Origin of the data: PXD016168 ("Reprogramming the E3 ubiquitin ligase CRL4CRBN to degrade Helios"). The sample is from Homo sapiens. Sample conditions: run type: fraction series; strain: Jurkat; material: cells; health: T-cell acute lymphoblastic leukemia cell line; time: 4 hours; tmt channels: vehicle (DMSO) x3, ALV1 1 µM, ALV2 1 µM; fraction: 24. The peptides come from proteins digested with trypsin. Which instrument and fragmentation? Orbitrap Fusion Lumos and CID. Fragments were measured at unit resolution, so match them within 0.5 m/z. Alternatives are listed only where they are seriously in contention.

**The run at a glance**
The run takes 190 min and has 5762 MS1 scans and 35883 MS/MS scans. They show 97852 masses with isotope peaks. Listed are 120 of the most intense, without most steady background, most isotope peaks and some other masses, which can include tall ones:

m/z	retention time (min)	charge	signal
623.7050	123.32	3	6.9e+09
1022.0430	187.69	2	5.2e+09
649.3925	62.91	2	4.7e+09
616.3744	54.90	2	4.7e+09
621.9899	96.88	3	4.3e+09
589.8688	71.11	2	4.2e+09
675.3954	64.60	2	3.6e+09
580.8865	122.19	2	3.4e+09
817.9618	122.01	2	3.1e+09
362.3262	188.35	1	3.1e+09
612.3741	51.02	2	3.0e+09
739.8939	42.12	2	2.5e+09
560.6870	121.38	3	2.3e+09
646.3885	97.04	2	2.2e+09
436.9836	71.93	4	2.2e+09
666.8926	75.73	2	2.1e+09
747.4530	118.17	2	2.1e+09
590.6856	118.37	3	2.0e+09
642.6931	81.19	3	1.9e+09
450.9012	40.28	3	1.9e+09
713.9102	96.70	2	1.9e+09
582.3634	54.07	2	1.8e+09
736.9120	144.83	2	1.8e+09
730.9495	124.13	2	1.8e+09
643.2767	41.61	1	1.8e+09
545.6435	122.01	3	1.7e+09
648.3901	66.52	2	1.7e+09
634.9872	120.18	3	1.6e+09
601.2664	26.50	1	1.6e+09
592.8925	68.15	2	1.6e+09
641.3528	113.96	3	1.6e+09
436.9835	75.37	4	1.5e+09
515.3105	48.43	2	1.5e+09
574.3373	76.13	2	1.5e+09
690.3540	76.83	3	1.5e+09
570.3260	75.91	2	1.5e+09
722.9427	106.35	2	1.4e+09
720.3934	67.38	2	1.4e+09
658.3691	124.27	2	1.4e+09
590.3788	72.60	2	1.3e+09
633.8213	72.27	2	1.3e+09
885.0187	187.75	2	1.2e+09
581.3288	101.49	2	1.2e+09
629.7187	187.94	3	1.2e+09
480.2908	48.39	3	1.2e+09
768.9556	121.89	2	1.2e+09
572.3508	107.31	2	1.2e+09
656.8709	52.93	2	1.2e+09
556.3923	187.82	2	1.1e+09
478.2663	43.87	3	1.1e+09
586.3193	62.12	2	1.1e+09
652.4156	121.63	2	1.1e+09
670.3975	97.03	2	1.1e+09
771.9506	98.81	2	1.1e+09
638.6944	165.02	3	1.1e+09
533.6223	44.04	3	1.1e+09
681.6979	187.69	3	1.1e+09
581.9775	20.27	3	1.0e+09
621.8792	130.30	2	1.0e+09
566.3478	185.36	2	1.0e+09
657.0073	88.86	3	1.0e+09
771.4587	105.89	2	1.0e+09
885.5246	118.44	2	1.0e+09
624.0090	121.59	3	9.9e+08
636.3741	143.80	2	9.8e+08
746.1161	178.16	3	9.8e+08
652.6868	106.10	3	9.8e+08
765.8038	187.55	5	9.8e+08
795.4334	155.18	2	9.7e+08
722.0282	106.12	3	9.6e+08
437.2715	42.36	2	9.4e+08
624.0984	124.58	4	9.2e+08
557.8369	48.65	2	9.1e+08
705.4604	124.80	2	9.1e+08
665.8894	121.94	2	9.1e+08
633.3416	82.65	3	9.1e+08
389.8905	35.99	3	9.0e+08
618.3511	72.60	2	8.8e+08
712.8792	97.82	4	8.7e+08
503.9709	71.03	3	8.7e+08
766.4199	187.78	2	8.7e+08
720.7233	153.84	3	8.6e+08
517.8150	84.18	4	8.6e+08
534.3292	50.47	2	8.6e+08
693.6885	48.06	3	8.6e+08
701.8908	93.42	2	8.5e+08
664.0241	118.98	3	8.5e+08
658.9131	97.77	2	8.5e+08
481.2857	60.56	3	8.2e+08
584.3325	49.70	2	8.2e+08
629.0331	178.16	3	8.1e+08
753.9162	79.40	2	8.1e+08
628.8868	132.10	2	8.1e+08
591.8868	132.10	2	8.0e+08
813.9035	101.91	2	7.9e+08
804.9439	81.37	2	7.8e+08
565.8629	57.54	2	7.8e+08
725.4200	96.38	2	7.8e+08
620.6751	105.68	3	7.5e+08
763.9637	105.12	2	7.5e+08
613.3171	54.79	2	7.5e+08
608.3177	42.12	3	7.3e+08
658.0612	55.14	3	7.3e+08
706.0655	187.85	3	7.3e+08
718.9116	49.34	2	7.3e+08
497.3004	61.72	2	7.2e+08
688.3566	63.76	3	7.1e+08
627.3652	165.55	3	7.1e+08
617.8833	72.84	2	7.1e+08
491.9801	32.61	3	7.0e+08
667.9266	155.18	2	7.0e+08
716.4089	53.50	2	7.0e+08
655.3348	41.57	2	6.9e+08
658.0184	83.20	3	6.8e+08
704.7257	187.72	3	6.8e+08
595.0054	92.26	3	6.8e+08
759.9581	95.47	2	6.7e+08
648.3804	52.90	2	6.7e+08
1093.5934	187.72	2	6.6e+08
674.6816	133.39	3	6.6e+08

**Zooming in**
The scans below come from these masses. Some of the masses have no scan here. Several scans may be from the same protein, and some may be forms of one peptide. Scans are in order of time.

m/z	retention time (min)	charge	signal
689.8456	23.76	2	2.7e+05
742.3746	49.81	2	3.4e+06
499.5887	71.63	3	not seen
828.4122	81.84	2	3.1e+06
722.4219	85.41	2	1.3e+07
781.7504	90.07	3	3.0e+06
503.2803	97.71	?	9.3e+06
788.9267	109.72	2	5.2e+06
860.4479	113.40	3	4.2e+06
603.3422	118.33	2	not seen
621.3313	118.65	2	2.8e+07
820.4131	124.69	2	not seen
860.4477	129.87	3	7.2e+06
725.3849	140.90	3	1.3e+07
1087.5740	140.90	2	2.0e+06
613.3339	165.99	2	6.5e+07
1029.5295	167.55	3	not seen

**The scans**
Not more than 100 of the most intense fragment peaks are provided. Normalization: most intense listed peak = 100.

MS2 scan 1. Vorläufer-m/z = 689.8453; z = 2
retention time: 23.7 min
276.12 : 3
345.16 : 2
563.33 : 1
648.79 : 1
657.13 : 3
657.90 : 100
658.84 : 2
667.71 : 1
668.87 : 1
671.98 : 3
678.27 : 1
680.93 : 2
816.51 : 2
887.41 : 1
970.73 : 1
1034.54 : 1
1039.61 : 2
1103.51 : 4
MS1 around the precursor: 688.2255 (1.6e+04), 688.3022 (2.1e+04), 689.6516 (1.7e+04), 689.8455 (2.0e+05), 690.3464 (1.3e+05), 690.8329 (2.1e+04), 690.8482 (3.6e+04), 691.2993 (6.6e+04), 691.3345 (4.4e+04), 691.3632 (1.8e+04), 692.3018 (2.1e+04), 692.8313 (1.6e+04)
Proposed sequence: [TMT6plex]-DM[Oxidation]APGLGSETR (fairly high, 90%)
Source protein: GATOR2 complex protein WDR24 (WDR24, Q96S15)
Assignments:
276.12 → y2
345.16 → b1
680.93 → prec-H2O(2+)
1103.51 → b9

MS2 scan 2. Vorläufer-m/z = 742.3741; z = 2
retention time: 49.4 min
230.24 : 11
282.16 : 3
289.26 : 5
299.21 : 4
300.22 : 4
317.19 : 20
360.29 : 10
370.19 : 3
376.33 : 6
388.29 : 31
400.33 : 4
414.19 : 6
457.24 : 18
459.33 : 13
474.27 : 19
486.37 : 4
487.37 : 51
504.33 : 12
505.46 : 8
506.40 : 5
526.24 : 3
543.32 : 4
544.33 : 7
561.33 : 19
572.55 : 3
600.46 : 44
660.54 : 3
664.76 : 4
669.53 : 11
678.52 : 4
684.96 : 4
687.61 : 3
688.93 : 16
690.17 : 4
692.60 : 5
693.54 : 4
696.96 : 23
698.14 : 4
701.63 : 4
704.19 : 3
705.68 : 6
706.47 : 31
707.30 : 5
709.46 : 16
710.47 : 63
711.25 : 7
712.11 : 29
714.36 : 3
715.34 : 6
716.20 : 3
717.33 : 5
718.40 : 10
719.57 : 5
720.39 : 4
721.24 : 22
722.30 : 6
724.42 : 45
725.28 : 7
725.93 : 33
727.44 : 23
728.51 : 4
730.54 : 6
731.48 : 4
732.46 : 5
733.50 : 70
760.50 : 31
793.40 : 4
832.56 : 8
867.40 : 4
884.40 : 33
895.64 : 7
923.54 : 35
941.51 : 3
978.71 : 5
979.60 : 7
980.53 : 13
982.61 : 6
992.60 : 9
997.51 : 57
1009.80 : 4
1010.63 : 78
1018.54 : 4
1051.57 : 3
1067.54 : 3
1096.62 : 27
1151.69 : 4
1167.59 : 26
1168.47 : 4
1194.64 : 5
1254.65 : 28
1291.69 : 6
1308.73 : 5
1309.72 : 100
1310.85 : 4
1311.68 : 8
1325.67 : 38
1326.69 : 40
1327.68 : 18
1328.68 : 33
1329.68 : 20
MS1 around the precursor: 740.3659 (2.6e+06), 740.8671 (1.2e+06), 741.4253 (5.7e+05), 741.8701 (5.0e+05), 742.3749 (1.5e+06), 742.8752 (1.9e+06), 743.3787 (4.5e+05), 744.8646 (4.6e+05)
Proposed sequence: [TMT6plex]-SAVLC[Carbamidomethyl]YSPSDR (high, 99%)
Source protein: Ankyrin repeat and LEM domain-containing protein 2 (ANKLE2, Q86XL3)
Assignments:
289.26 → a1
317.19 → b1
360.29 → a2
370.19 → b2-H2O
388.29 → b2
457.24 → y4-NH3
459.33 → a3
474.27 → y4
487.37 → b3
543.32 → y5-H2O
544.33 → y5-NH3
561.33 → y5
572.55 → a4
600.46 → b4
724.42 → y6
725.28 → y6 iso1
732.46 → a5
733.50 → prec-H2O(2+)
760.50 → b5
867.40 → y7-NH3
884.40 → y7
923.54 → b6
980.53 → y8-NH3
982.61 → a7
992.60 → b7-H2O
997.51 → y8
1010.63 → b7
1096.62 → y9
1167.59 → y10
1168.47 → y10 iso1
1194.64 → b9
1291.69 → b10-H2O
1309.72 → b10
1310.85 → b10 iso1

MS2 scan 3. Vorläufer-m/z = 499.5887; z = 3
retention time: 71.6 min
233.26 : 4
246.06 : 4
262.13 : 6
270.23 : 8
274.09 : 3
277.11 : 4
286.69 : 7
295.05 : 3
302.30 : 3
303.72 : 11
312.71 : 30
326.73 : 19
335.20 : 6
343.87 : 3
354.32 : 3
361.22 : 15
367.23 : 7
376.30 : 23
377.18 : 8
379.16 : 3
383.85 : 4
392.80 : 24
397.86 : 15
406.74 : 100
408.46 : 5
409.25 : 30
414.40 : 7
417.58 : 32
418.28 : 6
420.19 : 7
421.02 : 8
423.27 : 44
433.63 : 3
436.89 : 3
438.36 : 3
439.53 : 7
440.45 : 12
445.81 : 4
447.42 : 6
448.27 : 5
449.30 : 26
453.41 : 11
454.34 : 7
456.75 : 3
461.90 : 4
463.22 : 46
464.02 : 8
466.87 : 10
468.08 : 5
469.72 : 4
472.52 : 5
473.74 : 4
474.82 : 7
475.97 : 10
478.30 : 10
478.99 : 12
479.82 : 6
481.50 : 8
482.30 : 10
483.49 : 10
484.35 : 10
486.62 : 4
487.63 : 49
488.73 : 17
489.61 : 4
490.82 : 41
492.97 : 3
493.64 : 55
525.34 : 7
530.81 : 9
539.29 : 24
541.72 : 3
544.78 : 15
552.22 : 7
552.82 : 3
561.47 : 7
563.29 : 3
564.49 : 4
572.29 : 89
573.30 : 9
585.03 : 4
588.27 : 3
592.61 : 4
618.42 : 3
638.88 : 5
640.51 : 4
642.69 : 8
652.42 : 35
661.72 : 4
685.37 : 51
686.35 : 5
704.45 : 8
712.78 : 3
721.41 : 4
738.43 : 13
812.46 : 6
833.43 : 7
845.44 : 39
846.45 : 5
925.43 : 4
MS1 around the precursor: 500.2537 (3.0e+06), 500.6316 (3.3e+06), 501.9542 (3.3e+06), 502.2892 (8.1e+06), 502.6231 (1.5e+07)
Proposed sequence: [TMT6plex]-HN[Deamidated]GIC[Carbamidomethyl]IYFSR (high, 98%)
Source protein: Nuclear pore complex protein Nup155 (NUP155, O75694)
Assignments:
262.13 → y2
270.23 → b3(2+)
326.73 → b4(2+)
367.23 → b1
397.86 → b5-H2O(2+)
406.74 → b5(2+)
409.25 → y3
423.27 → y6(2+)
463.22 → b6(2+)
482.30 → b2
493.64 → prec-H2O(3+)
539.29 → b3
544.78 → b7(2+)
572.29 → y4
573.30 → y4 iso1
652.42 → b4
685.37 → y5
686.35 → y5 iso1
812.46 → b5
845.44 → y6
846.45 → y6 iso1
925.43 → b6

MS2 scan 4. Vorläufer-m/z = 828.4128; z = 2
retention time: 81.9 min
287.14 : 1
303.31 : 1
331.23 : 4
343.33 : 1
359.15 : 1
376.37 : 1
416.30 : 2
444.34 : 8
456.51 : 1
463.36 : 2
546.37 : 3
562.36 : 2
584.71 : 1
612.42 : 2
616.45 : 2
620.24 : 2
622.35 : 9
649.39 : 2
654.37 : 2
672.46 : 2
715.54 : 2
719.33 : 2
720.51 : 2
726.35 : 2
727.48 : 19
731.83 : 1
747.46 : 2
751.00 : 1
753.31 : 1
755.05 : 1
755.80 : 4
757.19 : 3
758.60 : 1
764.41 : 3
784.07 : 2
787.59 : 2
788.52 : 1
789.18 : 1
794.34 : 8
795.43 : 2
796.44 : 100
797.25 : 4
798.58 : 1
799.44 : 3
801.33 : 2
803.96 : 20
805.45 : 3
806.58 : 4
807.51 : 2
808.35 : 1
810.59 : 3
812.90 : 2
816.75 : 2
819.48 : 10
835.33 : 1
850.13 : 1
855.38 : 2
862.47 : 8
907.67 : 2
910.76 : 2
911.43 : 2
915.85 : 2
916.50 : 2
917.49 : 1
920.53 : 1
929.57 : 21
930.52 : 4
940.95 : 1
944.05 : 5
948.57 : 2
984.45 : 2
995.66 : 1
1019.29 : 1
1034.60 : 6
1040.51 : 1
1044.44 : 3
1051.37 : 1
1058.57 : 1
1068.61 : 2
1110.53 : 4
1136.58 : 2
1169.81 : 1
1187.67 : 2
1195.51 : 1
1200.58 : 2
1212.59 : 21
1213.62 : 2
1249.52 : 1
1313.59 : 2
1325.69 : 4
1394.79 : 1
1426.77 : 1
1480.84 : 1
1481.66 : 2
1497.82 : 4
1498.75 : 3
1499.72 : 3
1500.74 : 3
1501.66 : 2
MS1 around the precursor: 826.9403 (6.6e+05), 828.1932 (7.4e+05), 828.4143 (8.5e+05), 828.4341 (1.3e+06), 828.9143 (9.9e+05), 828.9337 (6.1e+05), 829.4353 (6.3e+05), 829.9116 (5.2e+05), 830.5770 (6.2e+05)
Proposed sequence: [TMT6plex]-ILSEEEQEM[Oxidation]FR (fairly high, 90%)
Source protein: Serine/threonine-protein kinase N2 (PKN2, Q16513)
Assignments:
654.37 → b4-H2O
726.35 → y5
801.33 → b5
819.48 → prec-H2O(2+)
1187.67 → b8
1200.58 → y9
1313.59 → y10
1481.66 → b10

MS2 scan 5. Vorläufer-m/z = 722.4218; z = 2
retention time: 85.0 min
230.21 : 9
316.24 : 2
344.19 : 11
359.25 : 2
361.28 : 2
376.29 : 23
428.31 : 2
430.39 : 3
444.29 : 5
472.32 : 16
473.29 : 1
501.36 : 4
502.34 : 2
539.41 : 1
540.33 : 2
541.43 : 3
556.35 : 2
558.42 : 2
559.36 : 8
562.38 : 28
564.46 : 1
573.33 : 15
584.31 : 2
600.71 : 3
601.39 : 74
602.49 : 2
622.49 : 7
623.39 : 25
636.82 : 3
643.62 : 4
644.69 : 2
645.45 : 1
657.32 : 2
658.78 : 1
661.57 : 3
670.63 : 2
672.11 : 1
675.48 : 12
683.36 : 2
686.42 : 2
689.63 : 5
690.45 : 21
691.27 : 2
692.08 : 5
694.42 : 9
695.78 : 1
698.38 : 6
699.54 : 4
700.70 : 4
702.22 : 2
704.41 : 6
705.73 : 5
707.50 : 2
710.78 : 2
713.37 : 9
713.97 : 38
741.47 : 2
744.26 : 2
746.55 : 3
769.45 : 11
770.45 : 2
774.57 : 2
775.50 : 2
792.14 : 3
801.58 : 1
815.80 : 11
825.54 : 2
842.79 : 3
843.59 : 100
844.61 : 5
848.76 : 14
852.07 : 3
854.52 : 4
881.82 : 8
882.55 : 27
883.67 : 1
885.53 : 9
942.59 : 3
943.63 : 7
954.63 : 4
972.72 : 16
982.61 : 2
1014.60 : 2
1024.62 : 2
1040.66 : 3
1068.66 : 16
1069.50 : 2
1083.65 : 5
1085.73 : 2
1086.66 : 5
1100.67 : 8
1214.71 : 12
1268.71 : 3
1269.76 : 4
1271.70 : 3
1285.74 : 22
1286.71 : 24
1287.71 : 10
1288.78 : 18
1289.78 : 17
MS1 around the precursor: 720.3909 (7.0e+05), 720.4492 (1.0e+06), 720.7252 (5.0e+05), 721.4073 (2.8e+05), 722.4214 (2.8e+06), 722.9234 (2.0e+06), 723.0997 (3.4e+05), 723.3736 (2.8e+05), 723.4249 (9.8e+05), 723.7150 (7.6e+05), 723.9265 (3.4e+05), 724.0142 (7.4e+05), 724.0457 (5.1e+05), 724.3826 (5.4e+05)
Proposed sequence: [TMT6plex]-NQEPALWK[TMT6plex] (high, 99%)
Source protein: Transcription termination factor 2 (TTF2, Q9UNY4)
Assignments:
316.24 → a1
344.19 → b1
359.25 → y1-NH3
376.29 → y1
444.29 → a2
472.32 → b2
473.29 → b2 iso1
562.38 → y2
573.33 → a3
584.31 → b3-NH3
601.39 → b3
602.49 → b3 iso1
675.48 → y3
698.38 → b4
713.37 → prec-H2O(2+)
746.55 → y4
769.45 → b5
770.45 → b5 iso1
825.54 → y5-H2O
843.59 → y5
844.61 → y5 iso1
854.52 → a6
882.55 → b6
883.67 → b6 iso1
954.63 → y6-H2O
972.72 → y6
1040.66 → a7
1068.66 → b7
1069.50 → b7 iso1
1083.65 → y7-NH3
1100.67 → y7

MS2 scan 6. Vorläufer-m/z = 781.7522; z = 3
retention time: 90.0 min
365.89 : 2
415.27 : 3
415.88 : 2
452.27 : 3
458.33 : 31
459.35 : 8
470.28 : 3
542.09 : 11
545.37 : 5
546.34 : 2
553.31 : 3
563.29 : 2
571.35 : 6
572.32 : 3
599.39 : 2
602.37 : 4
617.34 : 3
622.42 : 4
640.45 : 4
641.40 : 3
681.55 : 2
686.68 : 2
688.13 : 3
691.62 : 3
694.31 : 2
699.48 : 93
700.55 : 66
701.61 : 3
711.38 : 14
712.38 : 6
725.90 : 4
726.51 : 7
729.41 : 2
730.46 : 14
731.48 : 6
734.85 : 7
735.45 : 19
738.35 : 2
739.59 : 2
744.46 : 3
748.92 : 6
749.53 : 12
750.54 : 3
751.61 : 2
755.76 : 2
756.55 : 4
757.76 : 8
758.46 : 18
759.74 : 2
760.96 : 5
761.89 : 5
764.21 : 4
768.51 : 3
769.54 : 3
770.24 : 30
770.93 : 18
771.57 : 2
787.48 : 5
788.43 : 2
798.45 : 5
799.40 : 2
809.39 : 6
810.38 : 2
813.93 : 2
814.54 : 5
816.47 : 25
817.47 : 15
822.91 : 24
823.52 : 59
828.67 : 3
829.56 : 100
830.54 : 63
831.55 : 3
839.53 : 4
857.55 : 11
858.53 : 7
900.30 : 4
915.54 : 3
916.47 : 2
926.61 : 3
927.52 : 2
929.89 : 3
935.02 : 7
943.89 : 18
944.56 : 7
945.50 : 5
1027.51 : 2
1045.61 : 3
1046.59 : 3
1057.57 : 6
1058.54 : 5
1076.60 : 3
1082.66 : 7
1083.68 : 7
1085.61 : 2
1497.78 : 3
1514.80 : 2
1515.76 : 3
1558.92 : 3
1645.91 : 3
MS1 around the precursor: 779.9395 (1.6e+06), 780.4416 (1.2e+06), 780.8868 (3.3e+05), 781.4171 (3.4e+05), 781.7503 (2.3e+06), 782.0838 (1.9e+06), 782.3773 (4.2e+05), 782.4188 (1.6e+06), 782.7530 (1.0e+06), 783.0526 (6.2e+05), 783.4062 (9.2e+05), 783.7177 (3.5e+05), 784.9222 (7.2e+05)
Proposed sequence: [TMT6plex]-GAASTLVPGVSETSASPGSPSVR (high, 99%)
Source protein: Helicase SRCAP (SRCAP, Q6ZRS2)
Assignments:
458.33 → y4
459.35 → y4 iso1
542.09 → b10(2+)
545.37 → y5
546.34 → y5 iso1
602.37 → y6
617.34 → b5
699.48 → y7
730.46 → b6
731.48 → b6 iso1
757.76 → y16(2+)
768.51 → y8-H2O
822.91 → b16(2+)
829.56 → b7
830.54 → b7 iso1
839.53 → y9-H2O
857.55 → y9
858.53 → y9 iso1
926.61 → b8
943.89 → b19(2+)
944.56 → y10
945.50 → y10 iso1
1045.61 → y11
1082.66 → b10
1497.78 → y16-NH3
1514.80 → y16

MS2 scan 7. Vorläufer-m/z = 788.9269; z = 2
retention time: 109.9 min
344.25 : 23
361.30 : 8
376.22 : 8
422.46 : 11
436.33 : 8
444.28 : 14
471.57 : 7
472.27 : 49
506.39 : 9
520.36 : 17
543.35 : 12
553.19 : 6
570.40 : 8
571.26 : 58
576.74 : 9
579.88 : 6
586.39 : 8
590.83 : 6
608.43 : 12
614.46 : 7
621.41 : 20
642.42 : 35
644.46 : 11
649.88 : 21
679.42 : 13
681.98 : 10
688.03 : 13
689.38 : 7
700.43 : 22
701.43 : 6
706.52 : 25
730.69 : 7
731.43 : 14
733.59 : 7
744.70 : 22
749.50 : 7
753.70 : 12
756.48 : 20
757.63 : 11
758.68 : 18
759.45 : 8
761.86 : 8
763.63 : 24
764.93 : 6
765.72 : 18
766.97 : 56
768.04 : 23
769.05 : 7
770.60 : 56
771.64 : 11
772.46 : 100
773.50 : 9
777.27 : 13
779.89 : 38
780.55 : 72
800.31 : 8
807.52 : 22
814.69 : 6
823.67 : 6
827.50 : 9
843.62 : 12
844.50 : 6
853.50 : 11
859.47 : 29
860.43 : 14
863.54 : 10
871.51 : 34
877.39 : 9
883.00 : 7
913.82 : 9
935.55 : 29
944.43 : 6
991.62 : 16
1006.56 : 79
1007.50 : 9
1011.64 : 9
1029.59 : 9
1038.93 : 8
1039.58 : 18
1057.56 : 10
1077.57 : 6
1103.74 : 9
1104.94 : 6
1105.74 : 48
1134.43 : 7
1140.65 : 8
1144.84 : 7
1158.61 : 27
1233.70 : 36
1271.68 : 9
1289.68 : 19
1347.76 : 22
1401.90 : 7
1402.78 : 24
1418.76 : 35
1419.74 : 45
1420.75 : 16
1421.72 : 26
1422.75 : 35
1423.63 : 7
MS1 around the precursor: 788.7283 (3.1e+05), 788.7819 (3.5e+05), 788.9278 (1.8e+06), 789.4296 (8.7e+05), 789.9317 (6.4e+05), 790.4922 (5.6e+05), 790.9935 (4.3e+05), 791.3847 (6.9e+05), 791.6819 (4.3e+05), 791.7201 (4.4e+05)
Proposed sequence: [TMT6plex]-NQVAQTWTMLR (high, 99%)
Source protein: GATOR2 complex protein WDR24 (WDR24, Q96S15)
Assignments:
344.25 → b1
444.28 → a2
472.27 → b2
520.36 → y4
543.35 → a3
571.26 → b3
614.46 → a4
642.42 → b4
689.38 → y5-NH3
706.52 → y5
770.60 → b5
771.64 → b5 iso1
779.89 → prec-H2O(2+)
807.52 → y6
853.50 → b6-H2O
871.51 → b6
935.55 → y7
1006.56 → y8
1007.50 → y8 iso1
1029.59 → a7
1039.58 → b7-H2O
1057.56 → b7
1105.74 → y9
1140.65 → b8-H2O
1158.61 → b8
1233.70 → y10
1271.68 → b9-H2O
1289.68 → b9
1402.78 → b10

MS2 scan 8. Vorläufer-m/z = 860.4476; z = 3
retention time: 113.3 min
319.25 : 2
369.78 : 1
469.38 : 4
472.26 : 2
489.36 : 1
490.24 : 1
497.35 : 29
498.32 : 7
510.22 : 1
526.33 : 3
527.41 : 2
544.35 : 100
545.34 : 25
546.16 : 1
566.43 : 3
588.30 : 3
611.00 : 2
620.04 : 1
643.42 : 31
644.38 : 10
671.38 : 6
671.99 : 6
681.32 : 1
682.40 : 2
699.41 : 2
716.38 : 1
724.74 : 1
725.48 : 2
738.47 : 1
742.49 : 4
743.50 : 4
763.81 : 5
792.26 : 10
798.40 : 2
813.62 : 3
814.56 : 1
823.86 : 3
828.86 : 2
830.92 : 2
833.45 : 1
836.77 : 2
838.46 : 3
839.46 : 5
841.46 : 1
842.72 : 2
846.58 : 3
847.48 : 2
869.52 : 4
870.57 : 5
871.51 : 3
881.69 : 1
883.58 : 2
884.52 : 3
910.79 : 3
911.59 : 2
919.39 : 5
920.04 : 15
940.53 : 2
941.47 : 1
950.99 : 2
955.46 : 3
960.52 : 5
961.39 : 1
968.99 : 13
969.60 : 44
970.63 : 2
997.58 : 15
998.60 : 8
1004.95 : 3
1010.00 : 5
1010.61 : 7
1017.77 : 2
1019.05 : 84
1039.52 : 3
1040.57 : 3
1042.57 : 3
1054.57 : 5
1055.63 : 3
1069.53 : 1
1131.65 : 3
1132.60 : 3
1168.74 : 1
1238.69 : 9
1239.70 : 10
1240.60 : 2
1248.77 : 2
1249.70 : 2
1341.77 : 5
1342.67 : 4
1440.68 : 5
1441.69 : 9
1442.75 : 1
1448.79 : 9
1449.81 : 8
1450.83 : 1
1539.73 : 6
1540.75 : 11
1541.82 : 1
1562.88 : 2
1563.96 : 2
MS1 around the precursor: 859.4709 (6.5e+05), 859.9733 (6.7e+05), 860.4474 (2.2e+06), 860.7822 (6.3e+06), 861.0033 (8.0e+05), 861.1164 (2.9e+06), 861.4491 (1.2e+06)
Proposed sequence: [TMT6plex]-GPIPSGMQGPSPINM[Oxidation]GAVVPQGSR (high, 99%)
Source protein: Cleavage stimulation factor subunit 2 (CSTF2, P33240)
Assignments:
469.38 → a3
497.35 → b3
498.32 → b3 iso1
526.33 → y5-H2O
544.35 → y5
545.34 → y5 iso1
643.42 → y6
644.38 → y6 iso1
671.38 → y13(2+)
742.49 → y7
792.26 → y16(2+)
813.62 → y8
814.56 → y8 iso1
846.58 → b15-H2O(2+)
869.52 → b7
870.57 → y9
871.51 → y9 iso1
968.99 → b18(2+)
997.58 → b8
998.60 → b8 iso1
1054.57 → b9
1055.63 → b9 iso1
1131.65 → y11
1132.60 → y11 iso1
1238.69 → b11
1341.77 → y13
1342.67 → y13 iso1
1448.79 → b13
1449.81 → b13 iso1
1562.88 → b14
1563.96 → b14 iso1

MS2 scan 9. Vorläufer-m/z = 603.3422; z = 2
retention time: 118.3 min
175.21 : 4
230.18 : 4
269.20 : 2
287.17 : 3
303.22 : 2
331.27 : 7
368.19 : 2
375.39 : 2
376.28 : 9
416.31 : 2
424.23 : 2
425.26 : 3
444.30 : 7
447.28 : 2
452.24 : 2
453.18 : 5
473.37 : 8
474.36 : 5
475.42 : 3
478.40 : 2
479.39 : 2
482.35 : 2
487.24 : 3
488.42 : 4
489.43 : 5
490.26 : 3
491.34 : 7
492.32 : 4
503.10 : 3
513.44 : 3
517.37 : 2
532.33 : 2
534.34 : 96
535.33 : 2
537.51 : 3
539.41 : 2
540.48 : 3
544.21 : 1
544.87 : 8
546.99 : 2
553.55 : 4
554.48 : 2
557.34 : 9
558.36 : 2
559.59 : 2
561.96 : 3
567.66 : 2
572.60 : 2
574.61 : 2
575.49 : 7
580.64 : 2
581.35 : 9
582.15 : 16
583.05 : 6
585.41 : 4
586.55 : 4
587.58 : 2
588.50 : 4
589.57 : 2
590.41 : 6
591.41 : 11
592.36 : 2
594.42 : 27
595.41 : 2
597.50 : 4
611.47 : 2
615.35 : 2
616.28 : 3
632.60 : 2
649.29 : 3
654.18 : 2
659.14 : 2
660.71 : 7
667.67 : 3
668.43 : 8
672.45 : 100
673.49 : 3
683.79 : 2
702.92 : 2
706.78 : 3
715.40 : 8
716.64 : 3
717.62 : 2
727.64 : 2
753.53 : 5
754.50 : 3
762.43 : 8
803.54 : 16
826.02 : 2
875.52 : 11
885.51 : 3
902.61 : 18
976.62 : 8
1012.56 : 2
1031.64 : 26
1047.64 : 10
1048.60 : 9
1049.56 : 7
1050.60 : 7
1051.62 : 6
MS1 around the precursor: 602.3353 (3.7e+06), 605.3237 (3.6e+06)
Proposed sequence: [TMT6plex]-TILDMVER (high, 99%)
Source protein: Lysine-specific demethylase 4B (KDM4B, O94953)
Assignments:
175.21 → y1
287.17 → y2-NH3
331.27 → b1
444.30 → b2
517.37 → y4-NH3
534.34 → y4
535.33 → y4 iso1
557.34 → b3
558.36 → b3 iso1
594.42 → prec-H2O(2+)
649.29 → y5
672.45 → b4
673.49 → b4 iso1
762.43 → y6
803.54 → b5
875.52 → y7
902.61 → b6
1031.64 → b7

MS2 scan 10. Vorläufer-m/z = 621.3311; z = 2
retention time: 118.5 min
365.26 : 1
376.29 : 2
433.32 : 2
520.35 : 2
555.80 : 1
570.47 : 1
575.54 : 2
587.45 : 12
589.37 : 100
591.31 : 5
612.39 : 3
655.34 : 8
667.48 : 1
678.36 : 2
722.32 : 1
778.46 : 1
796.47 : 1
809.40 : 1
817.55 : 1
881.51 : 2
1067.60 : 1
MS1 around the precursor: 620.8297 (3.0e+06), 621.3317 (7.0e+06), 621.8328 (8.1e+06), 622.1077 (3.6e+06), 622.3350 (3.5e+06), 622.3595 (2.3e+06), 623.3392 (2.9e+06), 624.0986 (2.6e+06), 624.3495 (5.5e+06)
Proposed sequence: [TMT6plex]-YM[Oxidation]DLLWR (fairly high, 90%)
Source protein: Nuclear pore complex protein Nup155 (NUP155, O75694)
Assignments:
587.45 → y4
612.39 → prec-H2O(2+)
655.34 → b3
881.51 → b5
1067.60 → b6

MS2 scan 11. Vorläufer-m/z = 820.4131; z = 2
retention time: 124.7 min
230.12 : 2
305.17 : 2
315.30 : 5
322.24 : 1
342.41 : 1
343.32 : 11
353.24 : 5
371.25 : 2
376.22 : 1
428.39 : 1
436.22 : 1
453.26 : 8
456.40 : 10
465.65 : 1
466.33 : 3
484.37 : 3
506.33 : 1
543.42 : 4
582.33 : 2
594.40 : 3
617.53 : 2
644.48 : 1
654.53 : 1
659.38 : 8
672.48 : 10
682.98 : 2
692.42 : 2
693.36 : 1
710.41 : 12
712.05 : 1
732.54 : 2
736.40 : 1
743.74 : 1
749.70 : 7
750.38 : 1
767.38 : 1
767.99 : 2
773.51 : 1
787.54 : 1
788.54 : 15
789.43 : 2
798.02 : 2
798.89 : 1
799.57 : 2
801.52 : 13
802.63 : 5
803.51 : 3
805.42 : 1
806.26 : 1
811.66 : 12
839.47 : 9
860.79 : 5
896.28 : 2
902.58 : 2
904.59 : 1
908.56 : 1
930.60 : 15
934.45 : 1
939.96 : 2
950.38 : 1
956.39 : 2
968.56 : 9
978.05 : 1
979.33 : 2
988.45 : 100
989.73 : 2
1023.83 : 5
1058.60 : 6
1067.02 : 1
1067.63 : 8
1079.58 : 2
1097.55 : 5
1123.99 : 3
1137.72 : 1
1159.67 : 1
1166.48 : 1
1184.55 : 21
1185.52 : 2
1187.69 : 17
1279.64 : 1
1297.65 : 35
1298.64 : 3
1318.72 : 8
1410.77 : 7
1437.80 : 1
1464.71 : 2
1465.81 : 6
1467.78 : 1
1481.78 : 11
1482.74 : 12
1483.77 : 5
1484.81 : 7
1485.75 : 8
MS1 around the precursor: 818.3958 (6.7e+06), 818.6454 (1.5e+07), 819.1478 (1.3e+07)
Relative to scan 4, this peptide measures about 16.00 Da lighter. Recurring here: scan 4's b5 and b8. Moved by the same mass: that scan's b10 to 1465.81, y5 to 710.41, y9 to 1184.55, y10 to 1297.65.
Proposed sequence: [TMT6plex]-ILSEEEQEMFR (high, 99%)
Source protein: Serine/threonine-protein kinase N2 (PKN2, Q16513)
Assignments:
315.30 → a1
343.32 → b1
453.26 → y3
456.40 → b2
543.42 → b3
672.48 → b4
710.41 → y5
801.52 → b5
802.63 → b5 iso1
811.66 → prec-H2O(2+)
839.47 → y6
930.60 → b6
968.56 → y7
1058.60 → b7
1097.55 → y8
1184.55 → y9
1185.52 → y9 iso1
1187.69 → b8
1297.65 → y10
1298.64 → y10 iso1
1318.72 → b9
1465.81 → b10

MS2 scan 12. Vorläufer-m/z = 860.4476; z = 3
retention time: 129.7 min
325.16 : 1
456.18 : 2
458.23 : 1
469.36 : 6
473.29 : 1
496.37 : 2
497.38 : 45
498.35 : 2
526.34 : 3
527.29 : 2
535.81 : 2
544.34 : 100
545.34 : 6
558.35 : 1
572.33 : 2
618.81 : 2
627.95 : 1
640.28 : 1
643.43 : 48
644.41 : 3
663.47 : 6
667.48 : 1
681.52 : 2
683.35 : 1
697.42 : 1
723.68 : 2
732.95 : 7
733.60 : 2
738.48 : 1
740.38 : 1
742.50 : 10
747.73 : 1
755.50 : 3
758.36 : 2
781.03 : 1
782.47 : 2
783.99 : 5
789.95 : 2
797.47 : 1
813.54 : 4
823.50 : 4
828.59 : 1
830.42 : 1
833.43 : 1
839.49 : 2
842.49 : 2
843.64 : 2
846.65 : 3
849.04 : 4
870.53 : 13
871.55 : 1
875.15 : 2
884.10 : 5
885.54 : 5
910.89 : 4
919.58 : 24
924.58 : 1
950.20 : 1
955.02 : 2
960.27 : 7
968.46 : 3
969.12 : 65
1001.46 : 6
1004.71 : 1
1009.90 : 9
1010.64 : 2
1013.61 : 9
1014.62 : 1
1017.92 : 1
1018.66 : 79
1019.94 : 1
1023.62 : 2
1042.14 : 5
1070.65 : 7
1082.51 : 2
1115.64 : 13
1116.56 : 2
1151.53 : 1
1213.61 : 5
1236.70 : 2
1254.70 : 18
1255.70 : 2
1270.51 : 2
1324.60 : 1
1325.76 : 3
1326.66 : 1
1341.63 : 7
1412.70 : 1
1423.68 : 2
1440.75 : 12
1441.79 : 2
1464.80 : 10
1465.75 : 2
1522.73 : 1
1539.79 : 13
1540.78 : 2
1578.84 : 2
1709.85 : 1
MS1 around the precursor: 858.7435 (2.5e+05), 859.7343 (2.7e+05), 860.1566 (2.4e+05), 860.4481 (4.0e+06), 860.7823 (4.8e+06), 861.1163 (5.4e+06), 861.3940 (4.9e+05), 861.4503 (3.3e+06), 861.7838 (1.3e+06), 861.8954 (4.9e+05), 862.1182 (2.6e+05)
The same precursor as scan 8, but 16 min later. A modification may sit on another residue here, which would move the fragments between the two sites. Shared peaks include that scan's b3, b18(2+), y5, y6, y7, y8 and y9.
Proposed sequence: [TMT6plex]-GPIPSGM[Oxidation]QGPSPINMGAVVPQGSR (high, 99%)
Source protein: Cleavage stimulation factor subunit 2 (CSTF2, P33240)
Assignments:
469.36 → a3
497.38 → b3
498.35 → b3 iso1
526.34 → y5-H2O
544.34 → y5
545.34 → y5 iso1
643.43 → y6
644.41 → y6 iso1
681.52 → b5
732.95 → b13(2+)
742.50 → y7
755.50 → y15(2+)
783.99 → y16(2+)
813.54 → y8
846.65 → b15-H2O(2+)
870.53 → y9
871.55 → y9 iso1
884.10 → b16(2+)
885.54 → b7
919.58 → b17(2+)
960.27 → b18-H2O(2+)
969.12 → b18(2+)
1001.46 → y10
1009.90 → b19-H2O(2+)
1013.61 → b8
1014.62 → b8 iso1
1018.66 → b19(2+)
1042.14 → y21(2+)
1070.65 → b9
1115.64 → y11
1116.56 → y11 iso1
1254.70 → b11
1255.70 → b11 iso1
1325.76 → y13
1326.66 → y13 iso1
1464.80 → b13
1465.75 → b13 iso1
1578.84 → b14

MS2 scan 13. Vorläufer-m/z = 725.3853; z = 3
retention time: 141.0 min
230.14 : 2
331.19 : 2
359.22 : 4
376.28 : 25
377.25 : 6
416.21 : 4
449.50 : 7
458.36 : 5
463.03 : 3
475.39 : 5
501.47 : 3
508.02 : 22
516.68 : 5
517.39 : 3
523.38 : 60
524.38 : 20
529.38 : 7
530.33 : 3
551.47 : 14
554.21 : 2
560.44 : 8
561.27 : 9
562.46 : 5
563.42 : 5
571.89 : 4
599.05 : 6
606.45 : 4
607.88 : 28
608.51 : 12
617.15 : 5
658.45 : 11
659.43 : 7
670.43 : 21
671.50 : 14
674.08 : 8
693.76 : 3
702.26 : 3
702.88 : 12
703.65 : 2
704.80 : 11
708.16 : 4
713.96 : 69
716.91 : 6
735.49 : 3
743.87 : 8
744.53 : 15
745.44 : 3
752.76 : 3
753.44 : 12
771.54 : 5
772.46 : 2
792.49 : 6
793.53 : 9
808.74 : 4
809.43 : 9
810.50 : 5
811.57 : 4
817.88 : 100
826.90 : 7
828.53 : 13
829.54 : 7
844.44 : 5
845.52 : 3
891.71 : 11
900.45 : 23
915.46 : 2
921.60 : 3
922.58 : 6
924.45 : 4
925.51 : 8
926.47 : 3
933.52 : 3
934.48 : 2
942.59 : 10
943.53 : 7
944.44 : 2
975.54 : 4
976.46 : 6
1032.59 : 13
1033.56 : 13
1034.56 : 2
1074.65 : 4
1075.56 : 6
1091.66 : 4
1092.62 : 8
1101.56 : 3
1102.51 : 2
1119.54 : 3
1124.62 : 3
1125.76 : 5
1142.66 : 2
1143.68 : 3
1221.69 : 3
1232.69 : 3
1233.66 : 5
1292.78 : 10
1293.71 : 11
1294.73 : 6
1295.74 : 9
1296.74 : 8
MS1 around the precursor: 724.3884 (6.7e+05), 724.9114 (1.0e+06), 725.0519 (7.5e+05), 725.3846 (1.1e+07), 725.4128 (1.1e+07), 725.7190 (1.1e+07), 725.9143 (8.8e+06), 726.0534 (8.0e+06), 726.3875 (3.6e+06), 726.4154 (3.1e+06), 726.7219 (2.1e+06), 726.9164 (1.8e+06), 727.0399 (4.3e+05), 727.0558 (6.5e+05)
Proposed sequence: [TMT6plex]-DSEPSSTVSLNGTFFK[TMT6plex] (high, 99%)
Source protein: Transcription termination factor 2 (TTF2, Q9UNY4)
Assignments:
376.28 → y1
377.25 → y1 iso1
508.02 → b8-H2O(2+)
523.38 → y2
524.38 → y2 iso1
551.47 → b9-H2O(2+)
560.44 → b9(2+)
561.27 → b3
571.89 → y8(2+)
607.88 → b10-H2O(2+)
658.45 → b4
670.43 → y3
674.08 → b11(2+)
743.87 → b13-H2O(2+)
771.54 → y4
772.46 → y4 iso1
817.88 → b14-H2O(2+) or b14-NH3(2+)
828.53 → y5
829.54 → y5 iso1
925.51 → y6-NH3
926.47 → y6-NH3 iso1
933.52 → b7
942.59 → y6
943.53 → y6 iso1
1032.59 → b8
1101.56 → b9-H2O
1102.51 → b9-H2O iso1
1119.54 → b9
1142.66 → y8
1232.69 → b10

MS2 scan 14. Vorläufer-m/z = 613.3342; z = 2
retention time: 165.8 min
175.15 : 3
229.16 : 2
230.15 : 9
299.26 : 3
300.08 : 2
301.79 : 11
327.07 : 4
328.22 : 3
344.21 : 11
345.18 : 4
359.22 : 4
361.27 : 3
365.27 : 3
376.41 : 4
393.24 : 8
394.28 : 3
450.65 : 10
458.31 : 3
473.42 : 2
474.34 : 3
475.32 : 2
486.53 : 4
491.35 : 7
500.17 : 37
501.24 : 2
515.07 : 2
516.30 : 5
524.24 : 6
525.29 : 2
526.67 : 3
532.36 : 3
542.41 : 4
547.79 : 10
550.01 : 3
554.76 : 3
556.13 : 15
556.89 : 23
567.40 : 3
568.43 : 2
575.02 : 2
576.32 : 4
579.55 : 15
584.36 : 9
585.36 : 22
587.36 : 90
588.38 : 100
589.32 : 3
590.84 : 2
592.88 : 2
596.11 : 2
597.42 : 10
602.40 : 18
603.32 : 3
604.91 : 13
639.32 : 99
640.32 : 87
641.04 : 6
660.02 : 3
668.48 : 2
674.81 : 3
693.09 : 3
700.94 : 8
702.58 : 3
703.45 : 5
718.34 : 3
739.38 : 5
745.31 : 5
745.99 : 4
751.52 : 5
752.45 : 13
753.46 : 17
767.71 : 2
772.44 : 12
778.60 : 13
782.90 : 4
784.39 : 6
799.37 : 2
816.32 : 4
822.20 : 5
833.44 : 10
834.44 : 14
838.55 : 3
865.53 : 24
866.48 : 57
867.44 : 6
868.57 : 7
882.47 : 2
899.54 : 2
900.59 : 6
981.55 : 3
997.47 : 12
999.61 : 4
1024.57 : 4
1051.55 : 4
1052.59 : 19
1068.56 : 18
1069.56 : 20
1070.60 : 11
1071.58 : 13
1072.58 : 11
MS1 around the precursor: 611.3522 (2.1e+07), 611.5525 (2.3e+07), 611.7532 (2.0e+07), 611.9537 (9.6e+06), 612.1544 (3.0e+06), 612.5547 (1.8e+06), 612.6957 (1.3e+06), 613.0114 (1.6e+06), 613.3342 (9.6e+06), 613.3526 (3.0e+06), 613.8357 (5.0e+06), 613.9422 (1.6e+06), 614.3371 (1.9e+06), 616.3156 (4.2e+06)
Compared with scan 10, this peptide measures about 15.99 Da lighter. Shared peaks include scan 10's y4. Shifted by that mass: that scan's b3 to 639.32, b5 to 865.53, b6 to 1051.55.
Proposed sequence: [TMT6plex]-YMDLLWR (high, 98%)
Source protein: Nuclear pore complex protein Nup155 (NUP155, O75694)
Assignments:
175.15 → y1
344.21 → y2-NH3
361.27 → y2
365.27 → a1
393.24 → b1
474.34 → y3
524.24 → b2
525.29 → b2 iso1
587.36 → y4
639.32 → b3
752.45 → b4
833.44 → y6
865.53 → b5
1051.55 → b6

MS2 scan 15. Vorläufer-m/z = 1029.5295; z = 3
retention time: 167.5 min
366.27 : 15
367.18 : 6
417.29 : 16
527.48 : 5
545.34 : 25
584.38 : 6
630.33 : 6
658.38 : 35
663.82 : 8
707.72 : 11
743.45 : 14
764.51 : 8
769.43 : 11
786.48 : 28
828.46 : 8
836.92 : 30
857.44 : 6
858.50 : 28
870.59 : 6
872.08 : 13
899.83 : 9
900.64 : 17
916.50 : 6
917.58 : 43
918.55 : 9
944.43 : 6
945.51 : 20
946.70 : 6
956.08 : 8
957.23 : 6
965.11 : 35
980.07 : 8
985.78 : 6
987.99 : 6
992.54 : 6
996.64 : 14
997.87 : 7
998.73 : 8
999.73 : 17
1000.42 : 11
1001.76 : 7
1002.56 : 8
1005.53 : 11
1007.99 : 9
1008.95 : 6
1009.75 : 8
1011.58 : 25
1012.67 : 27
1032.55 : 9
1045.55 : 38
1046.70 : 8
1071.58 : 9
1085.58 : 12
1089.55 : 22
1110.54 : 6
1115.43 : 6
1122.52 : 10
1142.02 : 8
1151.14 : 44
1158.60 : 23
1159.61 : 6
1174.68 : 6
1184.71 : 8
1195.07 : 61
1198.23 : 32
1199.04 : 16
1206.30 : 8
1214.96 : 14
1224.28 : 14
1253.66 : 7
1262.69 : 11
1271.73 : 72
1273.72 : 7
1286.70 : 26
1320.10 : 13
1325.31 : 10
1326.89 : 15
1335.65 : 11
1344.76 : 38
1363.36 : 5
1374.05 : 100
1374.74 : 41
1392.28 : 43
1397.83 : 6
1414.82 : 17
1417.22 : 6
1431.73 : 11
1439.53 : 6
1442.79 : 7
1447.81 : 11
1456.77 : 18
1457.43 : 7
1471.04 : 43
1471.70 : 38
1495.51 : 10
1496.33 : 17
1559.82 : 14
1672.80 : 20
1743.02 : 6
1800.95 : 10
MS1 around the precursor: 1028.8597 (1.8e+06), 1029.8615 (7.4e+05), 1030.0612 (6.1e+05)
Proposed sequence: [TMT6plex]-SAGGQLN[Deamidated]SSGPSASQLQQLQMQLQLER (fairly high, 95%)
Source protein: E3 ubiquitin-protein ligase KCMF1 (KCMF1, Q9P0J7)
Assignments:
417.29 → y3
545.34 → y4
630.33 → b5
658.38 → y5
663.82 → b13-H2O(2+)
743.45 → b6
764.51 → y12(2+)
769.43 → y6-NH3
786.48 → y6
836.92 → b16(2+)
858.50 → b7
872.08 → y14(2+)
917.58 → y7
918.55 → y7 iso1
945.51 → b8
946.70 → b8 iso1
956.08 → b18-H2O(2+)
965.11 → b18(2+)
999.73 → y17(2+)
1012.67 → b19-H2O(2+)
1032.55 → b9
1045.55 → y8
1046.70 → y8 iso1
1071.58 → y19(2+) or b10-H2O
1085.58 → b20(2+)
1089.55 → b10
1151.14 → b21(2+)
1158.60 → y9
1159.61 → y9 iso1
1206.30 → b22-H2O(2+)
1262.69 → b23-H2O(2+)
1271.73 → b23(2+)
1273.72 → b12
1286.70 → y10
1326.89 → b24-H2O(2+)
1335.65 → b24(2+)
1344.76 → b13
1392.28 → b25(2+)
1397.83 → y11-NH3
1414.82 → y11
1431.73 → b14
1447.81 → b26-H2O(2+)
1456.77 → b26(2+)
1559.82 → b15
1672.80 → b16
1743.02 → y14
1800.95 → b17

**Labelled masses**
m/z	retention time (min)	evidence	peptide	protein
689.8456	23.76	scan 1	[TMT6plex]-DM[Oxidation]APGLGSETR	WDR24
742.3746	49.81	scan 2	[TMT6plex]-SAVLC[Carbamidomethyl]YSPSDR	ANKLE2
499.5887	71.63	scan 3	[TMT6plex]-HN[Deamidated]GIC[Carbamidomethyl]IYFSR	NUP155
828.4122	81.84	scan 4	[TMT6plex]-ILSEEEQEM[Oxidation]FR	PKN2
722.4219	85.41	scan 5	[TMT6plex]-NQEPALWK[TMT6plex]	TTF2
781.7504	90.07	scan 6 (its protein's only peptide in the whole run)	[TMT6plex]-GAASTLVPGVSETSASPGSPSVR	SRCAP (rests on one peptide)
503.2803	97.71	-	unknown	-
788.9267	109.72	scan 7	[TMT6plex]-NQVAQTWTMLR	WDR24
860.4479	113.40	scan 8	[TMT6plex]-GPIPSGMQGPSPINM[Oxidation]GAVVPQGSR	CSTF2
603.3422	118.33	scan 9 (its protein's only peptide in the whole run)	[TMT6plex]-TILDMVER	KDM4B (rests on one peptide)
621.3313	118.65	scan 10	[TMT6plex]-YM[Oxidation]DLLWR	NUP155
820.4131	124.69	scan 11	[TMT6plex]-ILSEEEQEMFR	PKN2
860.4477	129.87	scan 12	[TMT6plex]-GPIPSGM[Oxidation]QGPSPINMGAVVPQGSR	CSTF2
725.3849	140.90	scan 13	[TMT6plex]-DSEPSSTVSLNGTFFK[TMT6plex]	TTF2
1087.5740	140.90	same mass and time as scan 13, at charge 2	[TMT6plex]-DSEPSSTVSLNGTFFK[TMT6plex]	TTF2
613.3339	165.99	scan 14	[TMT6plex]-YMDLLWR	NUP155
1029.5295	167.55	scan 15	[TMT6plex]-SAGGQLN[Deamidated]SSGPSASQLQQLQMQLQLER	KCMF1

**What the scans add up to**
- Scans 1 and 7: 2 peptides of GATOR2 complex protein WDR24 (WDR24, Q96S15). These scans cover residues 443-453 and 489-499 of its 790 residues.
- Scans 3, 10 and 14: 2 peptides of Nuclear pore complex protein Nup155 (NUP155, O75694). These scans cover residues 663-672 and 1077-1083 of its 1391 residues.
- Scans 5 and 13: 2 peptides of Transcription termination factor 2 (TTF2, Q9UNY4). These scans cover residues 132-139 and 965-980 of its 1162 residues.